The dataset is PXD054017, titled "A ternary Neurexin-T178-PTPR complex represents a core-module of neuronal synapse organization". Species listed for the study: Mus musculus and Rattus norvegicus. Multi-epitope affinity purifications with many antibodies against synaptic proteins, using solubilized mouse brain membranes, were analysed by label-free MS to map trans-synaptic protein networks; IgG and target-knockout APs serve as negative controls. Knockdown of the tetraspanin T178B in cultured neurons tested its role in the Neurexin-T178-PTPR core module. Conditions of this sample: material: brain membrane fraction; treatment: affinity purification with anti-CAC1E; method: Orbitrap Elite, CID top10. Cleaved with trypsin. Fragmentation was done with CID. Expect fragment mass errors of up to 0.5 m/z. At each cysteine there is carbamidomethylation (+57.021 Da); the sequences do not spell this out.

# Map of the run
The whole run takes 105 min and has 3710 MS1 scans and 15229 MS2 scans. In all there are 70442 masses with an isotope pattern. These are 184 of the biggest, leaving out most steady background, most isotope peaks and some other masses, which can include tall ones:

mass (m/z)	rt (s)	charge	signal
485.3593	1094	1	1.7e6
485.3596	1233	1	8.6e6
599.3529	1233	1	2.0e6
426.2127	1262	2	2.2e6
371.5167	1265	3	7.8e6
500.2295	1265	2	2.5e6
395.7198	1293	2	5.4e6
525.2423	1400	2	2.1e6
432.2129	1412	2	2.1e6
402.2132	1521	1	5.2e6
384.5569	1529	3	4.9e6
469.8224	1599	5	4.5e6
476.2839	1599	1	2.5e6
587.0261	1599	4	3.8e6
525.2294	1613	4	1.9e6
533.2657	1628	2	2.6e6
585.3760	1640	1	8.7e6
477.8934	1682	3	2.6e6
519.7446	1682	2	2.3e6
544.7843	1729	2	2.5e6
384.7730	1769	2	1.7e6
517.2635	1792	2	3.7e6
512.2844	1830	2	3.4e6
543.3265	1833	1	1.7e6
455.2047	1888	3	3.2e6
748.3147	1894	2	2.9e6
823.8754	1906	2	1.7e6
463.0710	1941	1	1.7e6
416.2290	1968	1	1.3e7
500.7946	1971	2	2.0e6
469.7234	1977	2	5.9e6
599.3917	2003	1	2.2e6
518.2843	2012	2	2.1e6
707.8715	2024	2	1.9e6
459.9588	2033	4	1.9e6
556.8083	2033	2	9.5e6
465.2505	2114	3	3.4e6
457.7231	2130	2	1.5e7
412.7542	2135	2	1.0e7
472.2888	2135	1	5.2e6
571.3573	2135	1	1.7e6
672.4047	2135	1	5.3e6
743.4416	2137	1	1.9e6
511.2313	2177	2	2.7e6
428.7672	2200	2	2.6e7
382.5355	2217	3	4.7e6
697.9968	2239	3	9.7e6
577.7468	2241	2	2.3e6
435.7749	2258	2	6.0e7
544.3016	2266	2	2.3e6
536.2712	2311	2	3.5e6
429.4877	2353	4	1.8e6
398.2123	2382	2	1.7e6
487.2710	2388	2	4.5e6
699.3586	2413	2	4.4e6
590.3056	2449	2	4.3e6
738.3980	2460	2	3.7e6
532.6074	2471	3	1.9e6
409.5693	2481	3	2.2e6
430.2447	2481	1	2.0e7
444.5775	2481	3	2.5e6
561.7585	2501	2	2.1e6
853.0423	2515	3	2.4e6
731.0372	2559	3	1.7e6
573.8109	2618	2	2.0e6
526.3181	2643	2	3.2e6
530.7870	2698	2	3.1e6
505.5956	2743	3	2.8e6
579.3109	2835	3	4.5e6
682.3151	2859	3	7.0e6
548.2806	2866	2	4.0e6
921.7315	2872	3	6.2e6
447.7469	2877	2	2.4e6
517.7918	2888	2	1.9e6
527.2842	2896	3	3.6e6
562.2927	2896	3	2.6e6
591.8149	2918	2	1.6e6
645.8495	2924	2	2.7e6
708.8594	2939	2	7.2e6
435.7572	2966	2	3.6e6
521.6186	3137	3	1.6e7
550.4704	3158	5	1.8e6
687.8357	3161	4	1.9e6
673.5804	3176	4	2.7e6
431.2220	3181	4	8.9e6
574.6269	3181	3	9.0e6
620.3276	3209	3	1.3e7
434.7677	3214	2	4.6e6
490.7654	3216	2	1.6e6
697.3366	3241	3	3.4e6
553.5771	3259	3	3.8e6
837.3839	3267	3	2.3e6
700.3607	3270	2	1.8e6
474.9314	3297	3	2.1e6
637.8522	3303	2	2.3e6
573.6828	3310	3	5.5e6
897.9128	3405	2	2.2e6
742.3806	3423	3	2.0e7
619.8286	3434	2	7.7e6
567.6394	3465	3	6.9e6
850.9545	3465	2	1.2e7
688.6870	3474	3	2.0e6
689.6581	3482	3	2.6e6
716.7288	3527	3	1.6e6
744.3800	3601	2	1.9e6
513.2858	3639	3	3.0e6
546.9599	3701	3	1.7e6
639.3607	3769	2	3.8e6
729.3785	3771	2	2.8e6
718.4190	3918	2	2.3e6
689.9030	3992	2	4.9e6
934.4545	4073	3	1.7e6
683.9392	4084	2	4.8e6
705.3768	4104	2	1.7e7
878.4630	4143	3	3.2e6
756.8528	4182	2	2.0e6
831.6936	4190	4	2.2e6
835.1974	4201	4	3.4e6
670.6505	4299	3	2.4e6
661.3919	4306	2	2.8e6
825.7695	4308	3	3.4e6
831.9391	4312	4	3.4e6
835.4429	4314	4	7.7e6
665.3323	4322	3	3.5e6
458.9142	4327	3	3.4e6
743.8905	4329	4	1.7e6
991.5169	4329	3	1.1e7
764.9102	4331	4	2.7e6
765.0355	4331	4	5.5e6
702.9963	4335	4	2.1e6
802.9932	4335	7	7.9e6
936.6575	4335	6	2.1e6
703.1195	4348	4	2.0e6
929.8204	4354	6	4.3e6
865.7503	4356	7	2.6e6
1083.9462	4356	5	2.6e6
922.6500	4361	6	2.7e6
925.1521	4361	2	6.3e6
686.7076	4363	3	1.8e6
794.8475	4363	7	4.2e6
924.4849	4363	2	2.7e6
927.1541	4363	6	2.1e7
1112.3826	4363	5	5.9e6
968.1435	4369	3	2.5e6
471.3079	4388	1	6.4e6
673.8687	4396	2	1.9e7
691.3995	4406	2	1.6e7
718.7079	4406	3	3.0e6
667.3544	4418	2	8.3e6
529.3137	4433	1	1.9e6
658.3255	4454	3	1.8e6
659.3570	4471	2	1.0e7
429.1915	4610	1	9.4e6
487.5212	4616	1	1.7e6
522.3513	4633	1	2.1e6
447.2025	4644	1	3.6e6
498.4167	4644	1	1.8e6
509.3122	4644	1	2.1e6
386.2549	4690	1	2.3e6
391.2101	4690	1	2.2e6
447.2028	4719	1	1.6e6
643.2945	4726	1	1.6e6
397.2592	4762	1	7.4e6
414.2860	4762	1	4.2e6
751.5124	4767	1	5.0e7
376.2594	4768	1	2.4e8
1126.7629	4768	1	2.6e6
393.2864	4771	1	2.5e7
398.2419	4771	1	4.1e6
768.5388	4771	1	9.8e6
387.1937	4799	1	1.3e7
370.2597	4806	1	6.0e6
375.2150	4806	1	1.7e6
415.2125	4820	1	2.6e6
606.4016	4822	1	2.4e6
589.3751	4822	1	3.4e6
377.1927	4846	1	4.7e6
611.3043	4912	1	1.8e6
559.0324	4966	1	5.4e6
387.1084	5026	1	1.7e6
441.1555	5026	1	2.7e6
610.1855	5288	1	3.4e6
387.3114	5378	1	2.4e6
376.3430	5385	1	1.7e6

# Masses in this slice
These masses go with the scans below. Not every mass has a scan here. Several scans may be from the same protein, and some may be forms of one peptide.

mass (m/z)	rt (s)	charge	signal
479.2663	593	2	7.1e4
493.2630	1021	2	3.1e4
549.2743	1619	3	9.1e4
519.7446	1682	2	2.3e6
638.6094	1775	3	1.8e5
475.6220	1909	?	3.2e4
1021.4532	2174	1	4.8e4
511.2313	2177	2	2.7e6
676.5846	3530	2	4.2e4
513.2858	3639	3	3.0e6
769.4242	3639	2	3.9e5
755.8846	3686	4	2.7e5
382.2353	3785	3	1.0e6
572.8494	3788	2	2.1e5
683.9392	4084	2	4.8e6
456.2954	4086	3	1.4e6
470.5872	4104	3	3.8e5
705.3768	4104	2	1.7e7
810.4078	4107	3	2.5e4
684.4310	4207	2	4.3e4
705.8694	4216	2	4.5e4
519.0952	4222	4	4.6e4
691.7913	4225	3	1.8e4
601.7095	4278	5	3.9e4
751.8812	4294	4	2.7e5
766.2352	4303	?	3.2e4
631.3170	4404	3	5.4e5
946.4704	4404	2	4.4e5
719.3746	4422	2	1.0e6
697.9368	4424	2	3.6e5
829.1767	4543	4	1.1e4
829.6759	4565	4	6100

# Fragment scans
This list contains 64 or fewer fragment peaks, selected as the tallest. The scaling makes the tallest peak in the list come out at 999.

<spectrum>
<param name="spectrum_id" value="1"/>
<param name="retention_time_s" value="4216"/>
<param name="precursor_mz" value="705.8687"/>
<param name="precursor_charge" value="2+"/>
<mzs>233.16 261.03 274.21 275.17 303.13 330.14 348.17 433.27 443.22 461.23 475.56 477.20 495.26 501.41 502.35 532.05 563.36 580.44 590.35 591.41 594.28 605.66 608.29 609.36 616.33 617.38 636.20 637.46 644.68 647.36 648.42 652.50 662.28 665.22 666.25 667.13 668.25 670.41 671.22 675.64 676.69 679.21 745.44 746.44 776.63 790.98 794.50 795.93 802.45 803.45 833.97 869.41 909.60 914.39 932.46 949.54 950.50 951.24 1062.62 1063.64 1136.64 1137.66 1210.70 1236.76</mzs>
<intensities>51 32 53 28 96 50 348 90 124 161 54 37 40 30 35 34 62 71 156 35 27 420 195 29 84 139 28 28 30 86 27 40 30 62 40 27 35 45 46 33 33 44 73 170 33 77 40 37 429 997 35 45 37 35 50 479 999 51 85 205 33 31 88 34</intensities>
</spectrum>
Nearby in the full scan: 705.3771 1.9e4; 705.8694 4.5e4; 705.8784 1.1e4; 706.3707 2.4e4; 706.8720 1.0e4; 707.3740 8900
Ranking:
1) SLFIFGEDN[Deamidated]IVR, probability 95%
Protein: Voltage-dependent R-type calcium channel subunit alpha-1E (Cacna1e, Q61290, Mus musculus)
What each peak is: y8 = 950.50, y7 = 803.45, y10²⁺ = 605.66, b3 = 348.17, y9 = 1063.64, b5 = 608.29, y6 = 746.44, b4 = 461.23, b5-H2O = 590.35, y5 = 617.38, b4-H2O = 443.22, a4 = 433.27, y10 = 1210.70, b6-H2O = 647.36, a5 = 580.44, y2 = 274.21, y8-H2O = 932.46, b3-H2O = 330.14, b7 = 794.50, b8 = 909.60, y4 = 502.35, b5-H2O 13C = 591.41, b11 = 1236.76, b5 13C = 609.36, b6-H2O 13C = 648.42

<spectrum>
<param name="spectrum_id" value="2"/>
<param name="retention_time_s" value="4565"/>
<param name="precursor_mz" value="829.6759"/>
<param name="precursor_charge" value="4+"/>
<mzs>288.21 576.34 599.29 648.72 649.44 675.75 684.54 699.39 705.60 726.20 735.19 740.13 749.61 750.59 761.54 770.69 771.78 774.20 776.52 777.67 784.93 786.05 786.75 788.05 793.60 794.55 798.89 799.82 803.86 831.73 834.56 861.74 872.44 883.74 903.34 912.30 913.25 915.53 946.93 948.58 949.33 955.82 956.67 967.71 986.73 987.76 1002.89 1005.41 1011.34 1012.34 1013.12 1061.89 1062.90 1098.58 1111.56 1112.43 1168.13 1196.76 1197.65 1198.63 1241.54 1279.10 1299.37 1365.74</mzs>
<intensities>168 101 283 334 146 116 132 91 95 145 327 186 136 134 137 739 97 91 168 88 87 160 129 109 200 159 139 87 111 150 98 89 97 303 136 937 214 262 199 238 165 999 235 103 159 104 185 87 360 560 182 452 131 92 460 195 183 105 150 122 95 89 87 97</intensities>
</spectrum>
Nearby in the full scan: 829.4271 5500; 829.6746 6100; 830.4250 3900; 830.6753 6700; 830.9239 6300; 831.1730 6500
Ranking:
1) NGWNVM[Oxidation]DFIVVLSGILATAGTHFN[Deamidated]THVDLR as its M+1 isotope, probability 85%
Protein: Voltage-dependent R-type calcium channel subunit alpha-1E (Cacna1e, Q61290, Mus musculus)
What each peak is: y18²⁺ = 955.82, y17²⁺ = 912.30, y19²⁺ = 1012.34, y21²⁺ = 1111.56, y20²⁺ = 1061.89, y16²⁺ = 883.74, y22²⁺ = 1168.13, y2 = 288.21, y27³⁺ = 986.73, b15²⁺ = 831.73, y11²⁺ = 649.44, y23²⁺ = 1241.54, y24²⁺ = 1299.37

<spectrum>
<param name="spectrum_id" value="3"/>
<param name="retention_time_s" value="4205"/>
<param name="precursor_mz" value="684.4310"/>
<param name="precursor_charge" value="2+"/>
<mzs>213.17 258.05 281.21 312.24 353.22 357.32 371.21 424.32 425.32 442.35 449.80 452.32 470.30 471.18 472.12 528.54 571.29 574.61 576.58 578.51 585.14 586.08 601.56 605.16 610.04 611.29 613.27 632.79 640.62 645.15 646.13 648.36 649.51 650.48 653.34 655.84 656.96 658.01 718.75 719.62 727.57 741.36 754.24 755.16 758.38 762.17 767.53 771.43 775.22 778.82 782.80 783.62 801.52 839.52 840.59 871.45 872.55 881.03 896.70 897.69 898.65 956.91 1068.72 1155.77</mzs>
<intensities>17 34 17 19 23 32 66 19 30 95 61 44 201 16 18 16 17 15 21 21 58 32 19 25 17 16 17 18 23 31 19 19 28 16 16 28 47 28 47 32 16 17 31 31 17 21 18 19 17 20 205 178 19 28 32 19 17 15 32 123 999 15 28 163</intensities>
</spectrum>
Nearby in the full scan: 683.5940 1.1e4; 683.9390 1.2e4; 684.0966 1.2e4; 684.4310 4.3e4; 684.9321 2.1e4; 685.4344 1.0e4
Ranking:
1) LVSGIPSLQ[Deamidated]IVLK, probability 98%
Protein: Voltage-dependent R-type calcium channel subunit alpha-1E (Cacna1e, Q61290, Mus musculus)
What each peak is: y8 = 898.65, b5 = 470.30, y11 = 1155.77, a5 = 442.35, y8²⁺ = 449.80, b5-H2O = 452.32, b9 = 896.70, b4 = 357.32, y10 = 1068.72, y11²⁺ = 578.51, b5 13C = 471.18

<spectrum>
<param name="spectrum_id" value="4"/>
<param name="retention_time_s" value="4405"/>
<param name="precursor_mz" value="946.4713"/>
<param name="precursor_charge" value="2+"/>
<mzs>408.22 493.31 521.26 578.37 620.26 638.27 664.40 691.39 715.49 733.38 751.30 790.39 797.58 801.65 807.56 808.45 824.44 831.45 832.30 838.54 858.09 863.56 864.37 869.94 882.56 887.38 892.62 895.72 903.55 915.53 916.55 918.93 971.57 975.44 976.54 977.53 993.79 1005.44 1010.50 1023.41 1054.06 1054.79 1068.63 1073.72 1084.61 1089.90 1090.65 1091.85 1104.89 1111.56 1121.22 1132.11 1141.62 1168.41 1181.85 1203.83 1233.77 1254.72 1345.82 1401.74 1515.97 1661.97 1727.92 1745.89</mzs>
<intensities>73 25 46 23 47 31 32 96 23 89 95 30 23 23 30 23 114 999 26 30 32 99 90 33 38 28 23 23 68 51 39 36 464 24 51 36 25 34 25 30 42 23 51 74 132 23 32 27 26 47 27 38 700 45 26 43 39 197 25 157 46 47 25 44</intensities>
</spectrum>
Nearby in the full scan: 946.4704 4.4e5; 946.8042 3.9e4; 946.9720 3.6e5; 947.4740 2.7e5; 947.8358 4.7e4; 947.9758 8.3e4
Ranking:
1) TEPYFIGIFCFEAGIK, probability 99%
Protein: Voltage-dependent R-type calcium channel subunit alpha-1E (Cacna1e, Q61290, Mus musculus) (or a close relative)
What each peak is: y14²⁺ = 831.45, y10 = 1141.62, y8 = 971.57, y11 = 1254.72, y12 = 1401.74, y9 = 1084.61, y7 = 824.44, b6 = 751.30, b6-H2O = 733.38, b8-H2O = 903.55, b9 = 1068.63, b5-H2O = 620.26, y14 = 1661.97, b15 = 1745.89, y6 = 664.40, b5 = 638.27, b7-H2O = 790.39, b15-H2O = 1727.92, b7 = 808.45

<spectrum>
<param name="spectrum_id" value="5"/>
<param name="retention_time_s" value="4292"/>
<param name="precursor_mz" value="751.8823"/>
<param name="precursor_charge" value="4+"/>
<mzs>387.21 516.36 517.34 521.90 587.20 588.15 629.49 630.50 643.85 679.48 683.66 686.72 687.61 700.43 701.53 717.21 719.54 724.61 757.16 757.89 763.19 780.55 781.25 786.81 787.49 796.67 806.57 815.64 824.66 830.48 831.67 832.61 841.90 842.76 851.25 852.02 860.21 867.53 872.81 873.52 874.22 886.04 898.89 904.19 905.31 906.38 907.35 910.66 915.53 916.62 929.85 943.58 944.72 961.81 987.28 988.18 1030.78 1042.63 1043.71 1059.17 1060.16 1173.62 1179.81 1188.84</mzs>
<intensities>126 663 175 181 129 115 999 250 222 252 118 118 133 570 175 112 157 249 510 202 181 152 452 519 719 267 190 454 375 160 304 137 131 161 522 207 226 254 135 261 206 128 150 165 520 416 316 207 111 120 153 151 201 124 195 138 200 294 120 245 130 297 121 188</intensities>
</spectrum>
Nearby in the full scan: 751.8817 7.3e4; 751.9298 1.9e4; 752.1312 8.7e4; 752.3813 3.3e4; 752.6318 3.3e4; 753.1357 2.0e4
Ranking:
1) AWIDKAEEVMLAEEN[Deamidated]KNSGTSALEVLR, probability 60%
2) AWIDKAEEVMLAEENKN[Deamidated]SGTSALEVLR, probability 35%
The doubt is over which residue is modified.
Protein: Voltage-dependent R-type calcium channel subunit alpha-1E (Cacna1e, Q61290, Mus musculus)
What each peak is (best match): y5 = 629.49, y7 = 787.49, y4 = 516.36, y6 = 700.43, y15²⁺ = 824.66, b10 = 1173.62, b9 = 1042.63, b12²⁺ = 679.48, y5 13C = 630.50, b19²⁺ = 1059.17, y16²⁺ = 860.21, b11²⁺ = 643.85, b18²⁺ = 1030.78, b17²⁺ = 987.28, b22²⁺ = 1188.84, b9²⁺ = 521.90, y4 13C = 517.34, y6 13C = 701.53, b8 = 943.58, y3 = 387.21, y17²⁺ or y25³⁺ = 916.62, b9 13C = 1043.71, a8 = 915.53

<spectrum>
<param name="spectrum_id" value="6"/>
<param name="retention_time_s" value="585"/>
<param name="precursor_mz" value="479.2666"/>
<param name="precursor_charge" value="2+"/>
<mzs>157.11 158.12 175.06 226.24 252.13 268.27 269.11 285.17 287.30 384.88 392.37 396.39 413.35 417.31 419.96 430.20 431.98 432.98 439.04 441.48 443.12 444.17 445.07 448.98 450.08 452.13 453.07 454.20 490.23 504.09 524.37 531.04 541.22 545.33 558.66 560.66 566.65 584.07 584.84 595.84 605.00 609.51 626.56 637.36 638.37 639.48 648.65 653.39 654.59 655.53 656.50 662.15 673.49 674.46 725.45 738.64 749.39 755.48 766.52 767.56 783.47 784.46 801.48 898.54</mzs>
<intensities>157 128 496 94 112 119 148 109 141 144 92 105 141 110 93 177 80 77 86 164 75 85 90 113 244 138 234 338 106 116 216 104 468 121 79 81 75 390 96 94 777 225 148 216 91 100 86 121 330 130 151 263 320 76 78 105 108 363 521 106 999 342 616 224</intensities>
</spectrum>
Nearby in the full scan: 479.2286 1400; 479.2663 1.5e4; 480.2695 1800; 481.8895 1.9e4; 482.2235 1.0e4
Ranking:
1) RQQQIER, probability 99%
Protein: Voltage-dependent R-type calcium channel subunit alpha-1E (Cacna1e, Q61290, Mus musculus) (or a close relative)
What each peak is: b6 = 783.47, y6 = 801.48, y1 = 175.06, b4 = 541.22, b6 13C = 784.46, b5 = 654.59, y5 = 673.49, b5-NH3 = 637.36, b4-NH3 = 524.37, y1-H2O = 157.11, b3 = 413.35, b5 13C = 655.53, y4 = 545.33, b2-NH3 = 268.27, y3 = 417.31, b2 = 285.17, b3-NH3 = 396.39, b5-NH3 13C = 638.37, y5 13C = 674.46

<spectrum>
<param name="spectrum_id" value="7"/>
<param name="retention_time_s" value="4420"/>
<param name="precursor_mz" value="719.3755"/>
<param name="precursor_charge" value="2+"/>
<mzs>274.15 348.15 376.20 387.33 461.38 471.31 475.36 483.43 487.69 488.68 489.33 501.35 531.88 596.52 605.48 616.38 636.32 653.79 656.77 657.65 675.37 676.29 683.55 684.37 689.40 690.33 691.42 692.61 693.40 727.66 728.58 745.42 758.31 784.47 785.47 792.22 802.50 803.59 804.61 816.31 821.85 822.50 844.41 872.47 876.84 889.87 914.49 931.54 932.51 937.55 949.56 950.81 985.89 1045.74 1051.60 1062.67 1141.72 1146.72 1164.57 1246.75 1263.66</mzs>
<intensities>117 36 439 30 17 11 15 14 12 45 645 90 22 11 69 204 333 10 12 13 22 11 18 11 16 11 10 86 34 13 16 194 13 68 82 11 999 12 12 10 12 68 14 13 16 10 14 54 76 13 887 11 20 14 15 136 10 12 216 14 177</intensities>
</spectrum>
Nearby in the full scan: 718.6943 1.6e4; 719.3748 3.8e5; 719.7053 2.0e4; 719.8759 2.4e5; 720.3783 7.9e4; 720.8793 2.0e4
Against scan 1, this peptide measures about 27.01 Da heavier. Shared peaks include that scan's y2 and y10²⁺. Shifted by that mass: scan 1's b11 to 1263.66.
Ranking:
1) [Formyl]-SLFIFGEDNIVR, probability 90%
Protein: Voltage-dependent R-type calcium channel subunit alpha-1E (Cacna1e, Q61290, Mus musculus)
What each peak is: y7 = 802.50, y8 = 949.56, b4 = 489.33, b3 = 376.20, b5 = 636.32, b10 = 1164.57, y5 = 616.38, y6 = 745.42, b11 = 1263.66, y9 = 1062.67, y2 = 274.15, y4 = 501.35, y7-NH3 = 785.47, y8-NH3 = 932.51, y10²⁺ = 605.48, y7-H2O = 784.47, b7 = 822.50, y8-H2O = 931.54, a3 = 348.15, b6 = 693.40, y3 = 387.33, y9²⁺ = 531.88, b6-H2O = 675.37, y7 13C = 803.59, b6-H2O 13C = 676.29

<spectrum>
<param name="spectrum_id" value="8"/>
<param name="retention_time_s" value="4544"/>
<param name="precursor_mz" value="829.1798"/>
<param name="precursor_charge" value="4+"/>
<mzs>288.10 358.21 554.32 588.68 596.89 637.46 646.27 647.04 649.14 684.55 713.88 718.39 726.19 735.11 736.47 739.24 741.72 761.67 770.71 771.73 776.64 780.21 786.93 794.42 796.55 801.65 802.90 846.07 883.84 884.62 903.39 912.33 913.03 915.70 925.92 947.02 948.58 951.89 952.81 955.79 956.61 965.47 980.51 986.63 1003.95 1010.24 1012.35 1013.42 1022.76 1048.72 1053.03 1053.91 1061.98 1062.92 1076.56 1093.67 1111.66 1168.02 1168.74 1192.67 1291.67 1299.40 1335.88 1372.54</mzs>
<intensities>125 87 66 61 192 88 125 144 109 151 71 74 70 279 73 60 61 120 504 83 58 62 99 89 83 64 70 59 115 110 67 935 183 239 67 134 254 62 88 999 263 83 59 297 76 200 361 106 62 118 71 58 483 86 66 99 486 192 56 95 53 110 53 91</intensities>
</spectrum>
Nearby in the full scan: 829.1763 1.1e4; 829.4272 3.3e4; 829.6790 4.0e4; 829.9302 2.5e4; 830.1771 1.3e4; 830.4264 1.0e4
Ranking:
1) NGWNVM[Oxidation]DFIVVLSGILATAGTHFNTHVDLR, probability 99%
Protein: Voltage-dependent R-type calcium channel subunit alpha-1E (Cacna1e, Q61290, Mus musculus)
What each peak is: y18²⁺ = 955.79, y17²⁺ = 912.33, y14²⁺ = 770.71, y20²⁺ = 1061.98, y19²⁺ = 1012.35, y22²⁺ = 1168.02, b10²⁺ = 596.89, y12²⁺ = 684.55, y2 = 288.10, y16²⁺ = 883.84, y11²⁺ = 649.14, b9 = 1093.67, b10 = 1192.67, y25²⁺ = 1372.54, b3 = 358.21, b6 = 718.39, b5-NH3 = 554.32, b9-NH3 = 1076.56, b8 = 980.51, b11 = 1291.67

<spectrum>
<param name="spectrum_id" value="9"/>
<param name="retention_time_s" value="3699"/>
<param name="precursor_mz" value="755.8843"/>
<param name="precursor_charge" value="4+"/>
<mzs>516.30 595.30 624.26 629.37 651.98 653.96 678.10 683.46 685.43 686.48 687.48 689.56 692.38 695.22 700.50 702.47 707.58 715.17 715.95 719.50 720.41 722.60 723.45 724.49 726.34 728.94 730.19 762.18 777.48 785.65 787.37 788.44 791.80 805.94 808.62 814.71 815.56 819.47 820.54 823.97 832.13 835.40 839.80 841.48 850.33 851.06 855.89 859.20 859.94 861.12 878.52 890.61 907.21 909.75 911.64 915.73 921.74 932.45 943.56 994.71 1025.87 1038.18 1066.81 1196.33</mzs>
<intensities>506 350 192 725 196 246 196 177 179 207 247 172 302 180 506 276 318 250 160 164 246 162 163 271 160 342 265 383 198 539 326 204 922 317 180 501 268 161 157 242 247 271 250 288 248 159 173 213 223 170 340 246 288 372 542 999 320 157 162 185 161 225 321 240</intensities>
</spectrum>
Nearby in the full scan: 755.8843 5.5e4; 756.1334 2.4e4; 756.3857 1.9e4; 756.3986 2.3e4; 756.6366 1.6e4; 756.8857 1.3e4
Ranking:
1) AWIDKAEEVM[Oxidation]LAEENKNSGTSALEVLR as its M+1 isotope, probability 98%
Protein: Voltage-dependent R-type calcium channel subunit alpha-1E (Cacna1e, Q61290, Mus musculus)
What each peak is: y5 = 629.37, b25³⁺ = 911.64, y4 = 516.30, y6 = 700.50, b10²⁺ = 595.30, b24³⁺ = 878.52, y7 = 787.37, b19²⁺ = 1066.81, y25³⁺ = 921.74, b18³⁺ = 692.38, y15²⁺ = 823.97, b22²⁺ = 1196.33, b18²⁺ = 1038.18, y7 13C = 788.44, b11²⁺ = 651.98, b17²⁺ = 994.71, y13²⁺ = 695.22, b6 = 685.43, b8 = 943.56

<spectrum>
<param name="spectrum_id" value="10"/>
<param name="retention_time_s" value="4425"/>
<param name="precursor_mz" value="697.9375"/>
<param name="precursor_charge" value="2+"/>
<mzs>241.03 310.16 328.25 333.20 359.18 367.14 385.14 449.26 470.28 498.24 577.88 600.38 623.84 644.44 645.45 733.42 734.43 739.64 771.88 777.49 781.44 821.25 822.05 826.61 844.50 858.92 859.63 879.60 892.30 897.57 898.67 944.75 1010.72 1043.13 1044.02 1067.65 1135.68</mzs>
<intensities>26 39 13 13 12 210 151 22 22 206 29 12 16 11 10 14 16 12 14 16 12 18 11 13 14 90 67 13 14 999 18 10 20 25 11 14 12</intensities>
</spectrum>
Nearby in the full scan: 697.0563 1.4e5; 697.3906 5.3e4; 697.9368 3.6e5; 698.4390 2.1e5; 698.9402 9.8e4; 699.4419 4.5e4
Ranking:
1) [Formyl]-LVSGIPSLQIVLK, probability 90%
Protein: Voltage-dependent R-type calcium channel subunit alpha-1E (Cacna1e, Q61290, Mus musculus)
What each peak is: y8 = 897.57, b4-H2O = 367.14, b5 = 498.24, b4 = 385.14, b3-H2O = 310.16, y11²⁺ = 577.88, b2 = 241.03, a5 = 470.28, y8²⁺ = 449.26, y8 13C = 898.67, b11 = 1135.68, y5 = 600.38

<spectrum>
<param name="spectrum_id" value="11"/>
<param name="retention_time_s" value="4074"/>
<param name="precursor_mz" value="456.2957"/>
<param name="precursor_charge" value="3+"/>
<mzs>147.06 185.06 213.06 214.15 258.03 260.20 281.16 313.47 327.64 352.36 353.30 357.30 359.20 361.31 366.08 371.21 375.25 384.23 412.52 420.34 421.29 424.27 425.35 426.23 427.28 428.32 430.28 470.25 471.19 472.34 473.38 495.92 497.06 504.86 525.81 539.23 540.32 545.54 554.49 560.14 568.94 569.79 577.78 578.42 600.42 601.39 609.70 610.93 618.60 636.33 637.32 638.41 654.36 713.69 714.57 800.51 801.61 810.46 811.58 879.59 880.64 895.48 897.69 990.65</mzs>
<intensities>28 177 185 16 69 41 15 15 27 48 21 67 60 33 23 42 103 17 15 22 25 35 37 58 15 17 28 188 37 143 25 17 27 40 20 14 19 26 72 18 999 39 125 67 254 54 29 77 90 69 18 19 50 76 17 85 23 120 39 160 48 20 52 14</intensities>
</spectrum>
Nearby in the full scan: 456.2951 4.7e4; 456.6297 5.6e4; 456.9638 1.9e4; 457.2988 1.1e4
Relative to scan 10, the neutral mass is about 28.00 Da lighter. Shared peaks include that scan's y5, y8 and y11²⁺. Shifted by that mass: that scan's b2 to 213.06, b5 to 470.25.
Ranking:
1) LVSGIPSLQIVLK, probability 99%
Protein: Voltage-dependent R-type calcium channel subunit alpha-1E (Cacna1e, Q61290, Mus musculus)
What each peak is: y11-H2O²⁺ = 568.94, y5 = 600.42, b5 = 470.25, b2 = 213.06, a2 = 185.06, y8-H2O = 879.59, y4 = 472.34, y11²⁺ = 577.78, b8-H2O²⁺ = 375.25, y12-H2O²⁺ = 618.60, y7 = 800.51, b12²⁺ = 610.93, b11²⁺ = 554.49, b7-H2O = 636.33, y3 = 359.20, y5 13C = 601.39, y8 = 897.69, b7 = 654.36, y8-H2O 13C = 880.64, y2 = 260.20, b10²⁺ = 504.86, b5 13C = 471.19, y1 = 147.06, b7²⁺ = 327.64, y4 13C = 473.38, y7 13C = 801.61, b9 = 895.48, b7-H2O 13C = 637.32

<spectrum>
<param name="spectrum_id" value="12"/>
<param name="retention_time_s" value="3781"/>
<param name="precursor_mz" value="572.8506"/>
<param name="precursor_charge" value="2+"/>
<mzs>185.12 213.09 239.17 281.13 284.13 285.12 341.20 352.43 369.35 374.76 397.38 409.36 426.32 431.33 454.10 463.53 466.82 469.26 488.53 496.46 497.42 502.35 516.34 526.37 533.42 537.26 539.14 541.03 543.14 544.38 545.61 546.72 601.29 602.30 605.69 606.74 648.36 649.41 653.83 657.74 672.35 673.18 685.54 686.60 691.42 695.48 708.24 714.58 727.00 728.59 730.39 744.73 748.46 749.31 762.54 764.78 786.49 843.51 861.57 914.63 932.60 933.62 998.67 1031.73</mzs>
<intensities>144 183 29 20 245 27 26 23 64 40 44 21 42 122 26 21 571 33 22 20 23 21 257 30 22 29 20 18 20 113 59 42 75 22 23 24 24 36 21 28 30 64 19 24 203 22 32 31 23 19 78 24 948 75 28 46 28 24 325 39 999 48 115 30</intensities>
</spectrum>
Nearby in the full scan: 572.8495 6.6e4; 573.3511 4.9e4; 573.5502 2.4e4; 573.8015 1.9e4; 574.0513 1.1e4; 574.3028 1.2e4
Ranking:
1) IVALGFIFHK, probability 99%
Protein: Voltage-dependent R-type calcium channel subunit alpha-1E (Cacna1e, Q61290, Mus musculus)
What each peak is: y8 = 932.60, y6 = 748.46, y8²⁺ = 466.82, y7 = 861.57, y9²⁺ = 516.34, y2 = 284.13, y5 = 691.42, b2 = 213.09, a2 = 185.12, y3 or y7²⁺ = 431.33, b9 = 998.67, y4 = 544.38, y6 13C = 749.31, a4 = 369.35, y8 13C = 933.62, b4 = 397.38, a5 = 426.32, y6²⁺ = 374.76, b7 = 714.58, y4-H2O = 526.37, y9 = 1031.73

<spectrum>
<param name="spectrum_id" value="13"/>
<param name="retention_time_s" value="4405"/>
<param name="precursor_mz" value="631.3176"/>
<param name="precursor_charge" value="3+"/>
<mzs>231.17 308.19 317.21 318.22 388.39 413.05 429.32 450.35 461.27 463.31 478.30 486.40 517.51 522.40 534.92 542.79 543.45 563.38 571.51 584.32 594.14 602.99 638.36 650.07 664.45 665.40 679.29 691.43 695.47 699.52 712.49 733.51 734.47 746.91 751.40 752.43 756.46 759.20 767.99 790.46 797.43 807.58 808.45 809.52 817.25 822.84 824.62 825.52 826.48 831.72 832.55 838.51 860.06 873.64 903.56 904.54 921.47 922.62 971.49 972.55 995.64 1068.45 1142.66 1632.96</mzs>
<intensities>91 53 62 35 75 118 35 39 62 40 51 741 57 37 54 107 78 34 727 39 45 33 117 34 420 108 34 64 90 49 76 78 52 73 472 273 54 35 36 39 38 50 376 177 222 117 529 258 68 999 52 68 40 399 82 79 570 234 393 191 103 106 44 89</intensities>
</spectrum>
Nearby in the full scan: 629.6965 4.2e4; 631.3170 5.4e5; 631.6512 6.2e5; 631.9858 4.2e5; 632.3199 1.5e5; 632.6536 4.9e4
Same neutral mass as scan 4, in a different charge state and at about the same time. Recurring here: that scan's b5, b6, b7, b9, y6, y7, y8 and y14²⁺.
Ranking:
1) TEPYFIGIFCFEAGIK, probability 99%
Protein: Voltage-dependent R-type calcium channel subunit alpha-1E (Cacna1e, Q61290, Mus musculus) (or a close relative)
What each peak is: y14²⁺ = 831.72, y8²⁺ = 486.40, y10²⁺ = 571.51, b8 = 921.47, y7 = 824.62, b6 = 751.40, y6 = 664.45, b15²⁺ = 873.64, y8 = 971.49, b7 = 808.45, b6 13C = 752.43, y7 13C = 825.52, b8 13C = 922.62, b14²⁺ = 817.25, y8 13C = 972.55, b7 13C = 809.52, y7²⁺ = 413.05, y14-H2O²⁺ or y14-NH3²⁺ = 822.84, b5 = 638.36, y6 13C = 665.40, y9²⁺ = 542.79, b9 = 1068.45, b2 = 231.17, b14 = 1632.96, b8-H2O = 903.56, b6-H2O = 733.51, y4 = 388.39, y3 = 317.21, b8²⁺ = 461.27, b9²⁺ = 534.92, a4 = 463.31, b7-H2O = 790.46, b11-H2O²⁺ = 679.29

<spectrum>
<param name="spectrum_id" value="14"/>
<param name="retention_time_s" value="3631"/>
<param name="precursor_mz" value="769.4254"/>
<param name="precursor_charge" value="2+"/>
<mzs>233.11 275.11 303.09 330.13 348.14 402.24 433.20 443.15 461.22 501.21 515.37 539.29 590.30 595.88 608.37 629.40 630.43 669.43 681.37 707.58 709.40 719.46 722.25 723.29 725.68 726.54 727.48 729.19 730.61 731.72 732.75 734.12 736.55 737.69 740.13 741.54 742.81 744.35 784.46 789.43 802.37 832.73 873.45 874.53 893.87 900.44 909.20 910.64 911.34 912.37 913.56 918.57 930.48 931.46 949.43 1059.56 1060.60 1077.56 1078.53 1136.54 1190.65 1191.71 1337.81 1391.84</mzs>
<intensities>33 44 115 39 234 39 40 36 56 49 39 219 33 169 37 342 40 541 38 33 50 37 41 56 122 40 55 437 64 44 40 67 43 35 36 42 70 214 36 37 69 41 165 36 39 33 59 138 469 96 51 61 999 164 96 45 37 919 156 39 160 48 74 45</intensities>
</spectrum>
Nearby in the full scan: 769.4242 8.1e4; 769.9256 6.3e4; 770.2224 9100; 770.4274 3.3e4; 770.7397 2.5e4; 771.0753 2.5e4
Compared with scan 1, the neutral mass is about 127.11 Da heavier. The peaks in common include scan 1's b3, b4 and b5. Shifted by that mass: that scan's y4 to 629.40 (y5 here), y5 to 744.35 (y6 here), y6 to 873.45 (y7 here), y7 to 930.48 (y8 here), y8 to 1077.56 (y9 here).
Ranking:
1) SLFIFGEDNIVRK, probability 99%
Protein: Voltage-dependent R-type calcium channel subunit alpha-1E (Cacna1e, Q61290, Mus musculus)
What each peak is: y8 = 930.48, y9 = 1077.56, y11²⁺ = 669.43, y5 = 629.40, b3 = 348.14, y9²⁺ = 539.29, y6 = 744.35, y10²⁺ = 595.88, y7 = 873.45, y8 13C = 931.46, y10 = 1190.65, y9 13C = 1078.53, y2 = 303.09, y11 = 1337.81, b4 = 461.22, y6-NH3 = 727.48, y10 13C = 1191.71, b12 = 1391.84, y9-H2O = 1059.56, y5 13C = 630.43, a4 = 433.20, b3-H2O = 330.13, y3 = 402.24, b10 = 1136.54, y4 = 515.37, b5 = 608.37, b4-H2O = 443.15, y7 13C = 874.53, b5-H2O = 590.30

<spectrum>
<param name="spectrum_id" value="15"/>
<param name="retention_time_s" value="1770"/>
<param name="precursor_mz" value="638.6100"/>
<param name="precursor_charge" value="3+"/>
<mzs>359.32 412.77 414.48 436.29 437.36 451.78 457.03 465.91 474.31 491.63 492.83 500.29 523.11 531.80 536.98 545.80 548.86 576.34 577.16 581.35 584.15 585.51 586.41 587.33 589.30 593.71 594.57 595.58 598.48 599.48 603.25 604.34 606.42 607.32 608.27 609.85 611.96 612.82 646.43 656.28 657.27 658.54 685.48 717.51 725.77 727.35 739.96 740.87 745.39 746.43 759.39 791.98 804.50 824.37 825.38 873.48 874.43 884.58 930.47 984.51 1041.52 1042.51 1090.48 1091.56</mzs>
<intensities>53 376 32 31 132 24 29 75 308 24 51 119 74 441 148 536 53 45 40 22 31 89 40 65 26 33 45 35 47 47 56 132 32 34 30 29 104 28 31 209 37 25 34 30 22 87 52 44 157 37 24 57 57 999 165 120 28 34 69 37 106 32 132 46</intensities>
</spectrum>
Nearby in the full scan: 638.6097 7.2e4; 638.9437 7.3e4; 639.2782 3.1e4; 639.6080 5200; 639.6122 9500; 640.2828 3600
Ranking:
1) PPHPCGVQGCPAGYECK, probability 99%
Protein: Voltage-dependent R-type calcium channel subunit alpha-1E (Cacna1e, Q61290, Mus musculus)
What each peak is: y7 = 824.37, b10²⁺ = 545.80, y7²⁺ = 412.77, y5 = 656.28, y7 13C = 825.38, b7 = 745.39, b10-H2O²⁺ = 536.98, b10 = 1090.48, b8²⁺ = 437.36, b8 = 873.48, y9 = 1041.52, y10²⁺ or b11-H2O²⁺ = 585.51, y6 = 727.35, b9 = 930.47, y14²⁺ = 791.98, b15²⁺ = 804.50, b14²⁺ = 739.96, y8²⁺ = 492.83, b10 13C = 1091.56, y8 = 984.51, b7 13C = 746.43, y5 13C = 657.27, y9 13C = 1042.51, b6 = 646.43, y3 = 436.29, b8 13C = 874.43, b5 = 589.30

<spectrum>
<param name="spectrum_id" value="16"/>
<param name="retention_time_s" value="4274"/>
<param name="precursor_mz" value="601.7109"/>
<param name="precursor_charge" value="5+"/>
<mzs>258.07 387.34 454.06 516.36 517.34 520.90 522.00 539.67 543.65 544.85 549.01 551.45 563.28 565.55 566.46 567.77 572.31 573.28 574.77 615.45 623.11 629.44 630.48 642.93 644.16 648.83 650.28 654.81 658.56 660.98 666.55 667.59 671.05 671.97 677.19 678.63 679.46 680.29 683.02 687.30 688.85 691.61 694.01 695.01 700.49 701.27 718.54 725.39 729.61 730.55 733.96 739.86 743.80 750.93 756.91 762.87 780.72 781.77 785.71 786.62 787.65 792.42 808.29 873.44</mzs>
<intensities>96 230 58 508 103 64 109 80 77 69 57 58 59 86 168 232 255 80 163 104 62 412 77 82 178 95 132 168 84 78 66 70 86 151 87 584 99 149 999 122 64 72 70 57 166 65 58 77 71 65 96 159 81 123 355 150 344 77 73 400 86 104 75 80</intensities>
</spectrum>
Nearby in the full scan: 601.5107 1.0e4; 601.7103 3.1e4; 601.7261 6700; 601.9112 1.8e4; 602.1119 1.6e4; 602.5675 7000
Ranking:
1) AWIDKAEEVMLAEENKNSGTSALEVLR as its M+1 isotope, probability 98%
Protein: Voltage-dependent R-type calcium channel subunit alpha-1E (Cacna1e, Q61290, Mus musculus)
What each peak is: y4 = 516.36, y5 = 629.44, y3 = 387.34, b11²⁺ = 644.16, y6 = 700.49, b18³⁺ = 687.30, b9²⁺ = 522.00, y4 13C = 517.34, b2 = 258.07, b13²⁺ = 743.80, y5 13C = 630.48

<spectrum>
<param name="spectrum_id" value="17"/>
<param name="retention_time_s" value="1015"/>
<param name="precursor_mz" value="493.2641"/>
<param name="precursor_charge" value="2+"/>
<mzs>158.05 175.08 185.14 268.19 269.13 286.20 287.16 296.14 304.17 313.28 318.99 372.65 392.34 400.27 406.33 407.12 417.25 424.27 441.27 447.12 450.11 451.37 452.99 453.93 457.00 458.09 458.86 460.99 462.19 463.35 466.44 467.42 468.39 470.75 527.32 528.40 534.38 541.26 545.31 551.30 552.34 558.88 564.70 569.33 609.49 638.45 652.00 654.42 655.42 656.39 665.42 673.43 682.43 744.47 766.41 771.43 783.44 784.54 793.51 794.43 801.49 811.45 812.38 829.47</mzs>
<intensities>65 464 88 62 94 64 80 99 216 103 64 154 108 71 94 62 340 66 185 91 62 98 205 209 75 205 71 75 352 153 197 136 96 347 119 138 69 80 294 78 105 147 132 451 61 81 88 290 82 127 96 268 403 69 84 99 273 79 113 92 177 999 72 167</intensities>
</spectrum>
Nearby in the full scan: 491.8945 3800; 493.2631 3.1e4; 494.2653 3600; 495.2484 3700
Against scan 6, the neutral mass is about 28.00 Da heavier. Recurring here: that scan's y1, y3, y4, y5 and y6. Shifted by that mass: that scan's b2 to 313.28, b3 to 441.27, b4 to 569.33, b5 to 682.43, b6 to 811.45.
Ranking:
1) [Formyl]-RQQQIER, probability 90%
Protein: Voltage-dependent R-type calcium channel subunit alpha-1E (Cacna1e, Q61290, Mus musculus) (or a close relative)
What each peak is: b6 = 811.45, y1 = 175.08, b4 = 569.33, b5 = 682.43, y3 = 417.25, y4 = 545.31, a5 = 654.42, y6-H2O or a6 = 783.44, y5 = 673.43, y2 = 304.17, b3 = 441.27, y6 = 801.49, y5-NH3 = 656.39, y4-H2O = 527.32, b6-H2O = 793.51, b4-NH3 = 552.34, b2 = 313.28, b2-NH3 = 296.14, b5-NH3 = 665.42, b1 = 185.14, y2-NH3 = 287.16, b4-H2O = 551.30, b6 13C = 812.38, y3-NH3 = 400.27, b3-NH3 = 424.27, y1-NH3 = 158.05, y2-H2O = 286.20

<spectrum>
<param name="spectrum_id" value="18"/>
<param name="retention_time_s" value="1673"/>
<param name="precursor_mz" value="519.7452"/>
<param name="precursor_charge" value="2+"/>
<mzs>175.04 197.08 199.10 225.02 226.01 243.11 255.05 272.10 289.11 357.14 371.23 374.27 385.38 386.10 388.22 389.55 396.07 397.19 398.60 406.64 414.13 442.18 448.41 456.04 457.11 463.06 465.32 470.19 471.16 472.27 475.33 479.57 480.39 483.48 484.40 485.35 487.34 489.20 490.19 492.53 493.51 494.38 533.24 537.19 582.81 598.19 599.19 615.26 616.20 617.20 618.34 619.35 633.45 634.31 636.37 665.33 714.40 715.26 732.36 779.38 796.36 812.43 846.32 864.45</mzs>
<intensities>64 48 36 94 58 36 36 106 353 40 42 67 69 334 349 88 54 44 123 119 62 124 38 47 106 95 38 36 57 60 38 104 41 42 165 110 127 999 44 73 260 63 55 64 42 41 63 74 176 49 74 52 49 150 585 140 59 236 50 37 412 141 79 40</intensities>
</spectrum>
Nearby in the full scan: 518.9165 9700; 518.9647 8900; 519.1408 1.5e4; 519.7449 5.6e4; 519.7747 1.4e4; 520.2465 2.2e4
Ranking:
1) QNCFTVNR, probability 99%
Protein: Voltage-dependent R-type calcium channel subunit alpha-1E (Cacna1e, Q61290, Mus musculus) (or a close relative)
What each peak is: y4 = 489.20, y5 = 636.37, y6 = 796.36, y2 = 289.11, y3 = 388.22, b3-NH3 = 386.10, y6²⁺ = 398.60, y2-NH3 = 272.10, b2-H2O = 225.02, b7-H2O = 846.32, y5-H2O = 618.34, y1 = 175.04, y4-NH3 = 472.27, y4-H2O = 471.16, b4-NH3 = 533.24, b6-H2O = 732.36, y4 13C = 490.19, y3-NH3 = 371.23, b7 = 864.45, y6-NH3 = 779.38, b2 = 243.11

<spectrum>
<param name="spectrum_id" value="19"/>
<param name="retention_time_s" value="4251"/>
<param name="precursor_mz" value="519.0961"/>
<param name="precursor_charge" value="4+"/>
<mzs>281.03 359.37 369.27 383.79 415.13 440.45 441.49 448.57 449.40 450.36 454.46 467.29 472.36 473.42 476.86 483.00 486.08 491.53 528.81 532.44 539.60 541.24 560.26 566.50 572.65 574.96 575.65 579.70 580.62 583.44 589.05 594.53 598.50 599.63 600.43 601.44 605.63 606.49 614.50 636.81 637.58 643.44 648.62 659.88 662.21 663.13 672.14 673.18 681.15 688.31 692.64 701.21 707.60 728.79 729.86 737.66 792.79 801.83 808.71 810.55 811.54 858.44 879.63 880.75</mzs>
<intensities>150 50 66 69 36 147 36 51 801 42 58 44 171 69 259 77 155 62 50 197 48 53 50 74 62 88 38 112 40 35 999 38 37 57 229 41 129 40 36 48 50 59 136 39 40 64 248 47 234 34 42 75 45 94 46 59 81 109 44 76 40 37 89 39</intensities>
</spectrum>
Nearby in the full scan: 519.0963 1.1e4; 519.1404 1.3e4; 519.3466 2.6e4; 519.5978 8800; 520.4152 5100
Relative to scan 11, this peptide measures about 706.49 Da heavier. Shared peaks include that scan's y3, y4 and y5. Shifted by that mass, divided by the ion's charge: that scan's b7²⁺ to 681.15 (b13²⁺ here).
Ranking:
1) VLRPLKLVSGIPSLQIVLK, probability 99%
Protein: Voltage-dependent R-type calcium channel subunit alpha-1E (Cacna1e, Q61290, Mus musculus)
What each peak is: b11²⁺ = 589.05, y8²⁺ or b4-NH3 = 449.40, b13-H2O²⁺ = 672.14, b13²⁺ = 681.15, y5 = 600.43, b10²⁺ = 532.44, y4 = 472.36, b17³⁺ = 605.63, b15²⁺ = 801.83, y8-H2O = 879.63, y4 13C = 473.42, b3 = 369.27, y3 = 359.37, b6 = 707.60, y5 13C = 601.44, y8-H2O 13C = 880.75

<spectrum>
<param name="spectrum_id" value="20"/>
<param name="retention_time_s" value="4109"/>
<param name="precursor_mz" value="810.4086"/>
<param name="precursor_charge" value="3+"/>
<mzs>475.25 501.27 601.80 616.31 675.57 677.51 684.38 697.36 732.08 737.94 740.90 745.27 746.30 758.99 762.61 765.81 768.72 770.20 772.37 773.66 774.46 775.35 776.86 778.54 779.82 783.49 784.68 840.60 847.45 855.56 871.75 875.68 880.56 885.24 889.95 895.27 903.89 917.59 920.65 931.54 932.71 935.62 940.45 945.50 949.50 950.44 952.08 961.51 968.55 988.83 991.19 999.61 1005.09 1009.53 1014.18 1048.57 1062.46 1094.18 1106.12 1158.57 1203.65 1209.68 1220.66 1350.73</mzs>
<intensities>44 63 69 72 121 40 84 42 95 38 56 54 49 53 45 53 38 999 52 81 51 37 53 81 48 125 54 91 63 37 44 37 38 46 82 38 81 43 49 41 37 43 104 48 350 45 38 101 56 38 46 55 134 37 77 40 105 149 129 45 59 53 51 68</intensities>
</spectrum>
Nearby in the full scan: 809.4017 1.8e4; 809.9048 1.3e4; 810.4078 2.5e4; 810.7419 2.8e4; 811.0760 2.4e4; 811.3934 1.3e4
Compared with scan 7, the neutral mass is about 991.47 Da heavier. Shared peaks include that scan's y4, y5, y6, y8 and y9.
Ranking:
1) QNCFTVNRSLFIFGEDNIVR, probability 99%
Protein: Voltage-dependent R-type calcium channel subunit alpha-1E (Cacna1e, Q61290, Mus musculus)
What each peak is: y8 = 949.50, y18²⁺ = 1094.18, y17-H2O²⁺ = 1005.09, y13²⁺ = 783.49, b11-H2O²⁺ = 675.57, y9 = 1062.46, y16²⁺ = 940.45, b12-H2O²⁺ = 732.08, y14²⁺ = 840.60, b11²⁺ = 684.38, y15²⁺ = 889.95, y17²⁺ = 1014.18, y5 = 616.31, y4 = 501.27, b12²⁺ = 740.90, y6 = 745.27, y10 = 1209.68, b10 = 1220.66, y8 13C = 950.44

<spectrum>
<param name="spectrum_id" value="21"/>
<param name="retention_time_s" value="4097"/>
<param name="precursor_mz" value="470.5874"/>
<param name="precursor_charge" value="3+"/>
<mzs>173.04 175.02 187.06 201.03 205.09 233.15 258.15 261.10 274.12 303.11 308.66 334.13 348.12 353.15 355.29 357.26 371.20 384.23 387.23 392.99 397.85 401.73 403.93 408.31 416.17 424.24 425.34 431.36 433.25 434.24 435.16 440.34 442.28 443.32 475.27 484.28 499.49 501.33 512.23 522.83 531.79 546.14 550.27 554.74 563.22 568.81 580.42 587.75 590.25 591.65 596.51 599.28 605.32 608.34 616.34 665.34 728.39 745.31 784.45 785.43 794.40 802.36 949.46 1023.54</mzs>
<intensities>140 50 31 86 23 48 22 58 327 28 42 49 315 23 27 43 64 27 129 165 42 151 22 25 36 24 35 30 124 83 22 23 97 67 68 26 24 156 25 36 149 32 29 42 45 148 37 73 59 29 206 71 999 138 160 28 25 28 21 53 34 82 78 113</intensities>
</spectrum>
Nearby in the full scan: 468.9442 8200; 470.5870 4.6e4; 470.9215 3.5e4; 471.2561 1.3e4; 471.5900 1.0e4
Compared with scan 1, the neutral mass is about 0.98 Da lighter. Shared peaks include scan 1's b3, b5, b7, y2 and y10²⁺.
Ranking:
1) SLFIFGEDNIVR, probability 99%
Protein: Voltage-dependent R-type calcium channel subunit alpha-1E (Cacna1e, Q61290, Mus musculus)
What each peak is: y10²⁺ = 605.32, y2 = 274.12, b3 = 348.12, y10-H2O²⁺ = 596.51, y5 = 616.34, y4 = 501.33, y7²⁺ = 401.73, y9²⁺ = 531.79, b10²⁺ = 568.81, a2 = 173.04, b5 = 608.34, y3 = 387.23, a4 = 433.25, b9 = 1023.54, b2 = 201.03, y7 = 802.36, y8 = 949.46, y5-NH3 = 599.28, y8²⁺ = 475.27, y1 = 175.02, y5²⁺ = 308.66, b7 = 794.40, b6 = 665.34, y6 = 745.31, y4-NH3 = 484.28, b9²⁺ = 512.23

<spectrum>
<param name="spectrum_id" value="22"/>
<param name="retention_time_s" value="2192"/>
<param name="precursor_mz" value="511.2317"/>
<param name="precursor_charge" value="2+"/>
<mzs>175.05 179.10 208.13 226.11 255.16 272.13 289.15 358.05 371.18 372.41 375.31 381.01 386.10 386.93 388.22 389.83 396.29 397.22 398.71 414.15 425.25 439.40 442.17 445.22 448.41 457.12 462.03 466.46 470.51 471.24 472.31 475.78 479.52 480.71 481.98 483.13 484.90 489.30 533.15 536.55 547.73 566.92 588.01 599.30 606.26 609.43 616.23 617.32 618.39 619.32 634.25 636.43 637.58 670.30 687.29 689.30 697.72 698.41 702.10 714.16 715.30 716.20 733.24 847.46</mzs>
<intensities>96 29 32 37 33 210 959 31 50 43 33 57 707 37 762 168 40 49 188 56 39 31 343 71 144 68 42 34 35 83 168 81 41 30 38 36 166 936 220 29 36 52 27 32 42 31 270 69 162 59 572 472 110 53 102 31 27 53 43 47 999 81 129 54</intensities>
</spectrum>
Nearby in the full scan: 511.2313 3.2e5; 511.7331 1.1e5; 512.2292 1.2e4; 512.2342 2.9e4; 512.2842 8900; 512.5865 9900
Compared with scan 18, this peptide measures about 17.03 Da lighter. The peaks in common include scan 18's y1, y2, y3, y4, y5 and y6²⁺. Moved by the same mass: that scan's b2 to 226.11, b7 to 847.46.
Ranking:
1) [Gln->pyro-Glu]-QNCFTVNR, probability 99%
Protein: Voltage-dependent R-type calcium channel subunit alpha-1E (Cacna1e, Q61290, Mus musculus) (or a close relative)
What each peak is: b6-H2O = 715.30, y2 = 289.15, y4 = 489.30, y3 = 388.22, b3 = 386.10, b5 = 634.25, y5 = 636.43, b5-H2O = 616.23, b4 = 533.15, y2-NH3 = 272.13, y6²⁺ = 398.71, y6-H2O²⁺ = 389.83, y4-NH3 = 472.31, y5-H2O = 618.39, b6 = 733.24, y5 13C = 637.58, y1 = 175.05, y4-H2O = 471.24, b6-H2O 13C = 716.20, b7 = 847.46, y3-NH3 = 371.18, a5 = 606.26, b2 = 226.11, b3 13C = 386.93, b2-H2O = 208.13, a3 = 358.05

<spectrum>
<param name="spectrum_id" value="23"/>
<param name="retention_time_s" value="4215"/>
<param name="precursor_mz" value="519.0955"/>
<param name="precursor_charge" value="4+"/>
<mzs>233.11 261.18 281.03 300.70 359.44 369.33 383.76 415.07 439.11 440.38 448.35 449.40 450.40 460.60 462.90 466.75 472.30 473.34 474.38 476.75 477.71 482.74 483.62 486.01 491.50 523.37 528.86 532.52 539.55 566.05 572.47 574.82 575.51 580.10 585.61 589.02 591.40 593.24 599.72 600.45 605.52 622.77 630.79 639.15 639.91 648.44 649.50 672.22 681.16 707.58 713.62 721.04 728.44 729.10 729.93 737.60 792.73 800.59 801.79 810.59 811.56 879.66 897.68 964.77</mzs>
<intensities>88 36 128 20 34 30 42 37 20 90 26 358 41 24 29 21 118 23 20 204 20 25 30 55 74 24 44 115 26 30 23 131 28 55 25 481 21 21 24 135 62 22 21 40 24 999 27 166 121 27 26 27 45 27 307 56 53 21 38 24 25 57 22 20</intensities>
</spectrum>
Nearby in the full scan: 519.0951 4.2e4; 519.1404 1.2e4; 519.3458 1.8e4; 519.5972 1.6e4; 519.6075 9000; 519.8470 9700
The same precursor as scan 19. The peaks in common include that scan's b3, b6, b10²⁺, b11²⁺, b13²⁺, y4 and y5.
Ranking:
1) VLRPLKLVSGIPSLQIVLK, probability 99%
Protein: Voltage-dependent R-type calcium channel subunit alpha-1E (Cacna1e, Q61290, Mus musculus)
What each peak is: b11²⁺ = 589.02, y8²⁺ = 449.40, b13-H2O²⁺ = 672.22, y5 = 600.45, b13²⁺ = 681.16, y4 = 472.30, b10²⁺ = 532.52, b3 = 369.33, b6 = 707.58, y6 = 713.62, y4 13C = 473.34, y8 = 897.68, y7 = 800.59

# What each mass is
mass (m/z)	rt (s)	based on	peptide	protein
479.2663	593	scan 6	RQQQIER	Cacna1e (or a close relative)
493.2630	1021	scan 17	[Formyl]-RQQQIER	Cacna1e (or a close relative)
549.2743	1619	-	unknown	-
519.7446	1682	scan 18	QNCFTVNR	Cacna1e (or a close relative)
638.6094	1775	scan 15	PPHPCGVQGCPAGYECK	Cacna1e
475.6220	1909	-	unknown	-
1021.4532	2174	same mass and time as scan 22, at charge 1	[Gln->pyro-Glu]-QNCFTVNR	Cacna1e (or a close relative)
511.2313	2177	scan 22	[Gln->pyro-Glu]-QNCFTVNR	Cacna1e (or a close relative)
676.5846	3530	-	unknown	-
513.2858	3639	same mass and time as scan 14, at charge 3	SLFIFGEDNIVRK	Cacna1e
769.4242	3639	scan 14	SLFIFGEDNIVRK	Cacna1e
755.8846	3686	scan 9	AWIDKAEEVM[Oxidation]LAEENKNSGTSALEVLR as its M+1 isotope	Cacna1e
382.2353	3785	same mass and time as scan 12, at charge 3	IVALGFIFHK	Cacna1e
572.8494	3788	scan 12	IVALGFIFHK	Cacna1e
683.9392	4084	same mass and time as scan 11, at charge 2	LVSGIPSLQIVLK	Cacna1e
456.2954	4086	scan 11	LVSGIPSLQIVLK	Cacna1e
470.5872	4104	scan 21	SLFIFGEDNIVR	Cacna1e
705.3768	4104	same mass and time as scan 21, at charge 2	SLFIFGEDNIVR	Cacna1e
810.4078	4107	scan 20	QNCFTVNRSLFIFGEDNIVR	Cacna1e
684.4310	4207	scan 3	LVSGIPSLQ[Deamidated]IVLK	Cacna1e
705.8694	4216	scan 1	SLFIFGEDN[Deamidated]IVR	Cacna1e
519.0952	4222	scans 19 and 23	VLRPLKLVSGIPSLQIVLK	Cacna1e
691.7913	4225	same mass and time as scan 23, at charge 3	VLRPLKLVSGIPSLQIVLK	Cacna1e
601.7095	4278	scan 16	AWIDKAEEVMLAEENKNSGTSALEVLR as its M+1 isotope	Cacna1e
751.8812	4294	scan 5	AWIDKAEEVMLAEEN[Deamidated]KNSGTSALEVLR (site uncertain)	Cacna1e
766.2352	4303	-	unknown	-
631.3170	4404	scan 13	TEPYFIGIFCFEAGIK	Cacna1e (or a close relative)
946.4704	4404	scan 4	TEPYFIGIFCFEAGIK	Cacna1e (or a close relative)
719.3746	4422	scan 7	[Formyl]-SLFIFGEDNIVR	Cacna1e
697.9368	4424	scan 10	[Formyl]-LVSGIPSLQIVLK	Cacna1e
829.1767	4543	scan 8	NGWNVM[Oxidation]DFIVVLSGILATAGTHFNTHVDLR	Cacna1e
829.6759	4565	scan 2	NGWNVM[Oxidation]DFIVVLSGILATAGTHFN[Deamidated]THVDLR as its M+1 isotope	Cacna1e

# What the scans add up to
- Scans 1, 2, 3, 4, 5, 6, 7, 8, 9, 10, 11, 12, 13, 14, 15, 16, 17, 18, 19, 20, 21, 22 and 23: 12 peptides of Voltage-dependent R-type calcium channel subunit alpha-1E (Cacna1e, Q61290, Mus musculus). These scans cover residues 61-81, 128-153, 159-188, 195-213, 265-281, 373-379 and 386-412 of its 2272 residues. 3 of the peptides could also come from a close relative.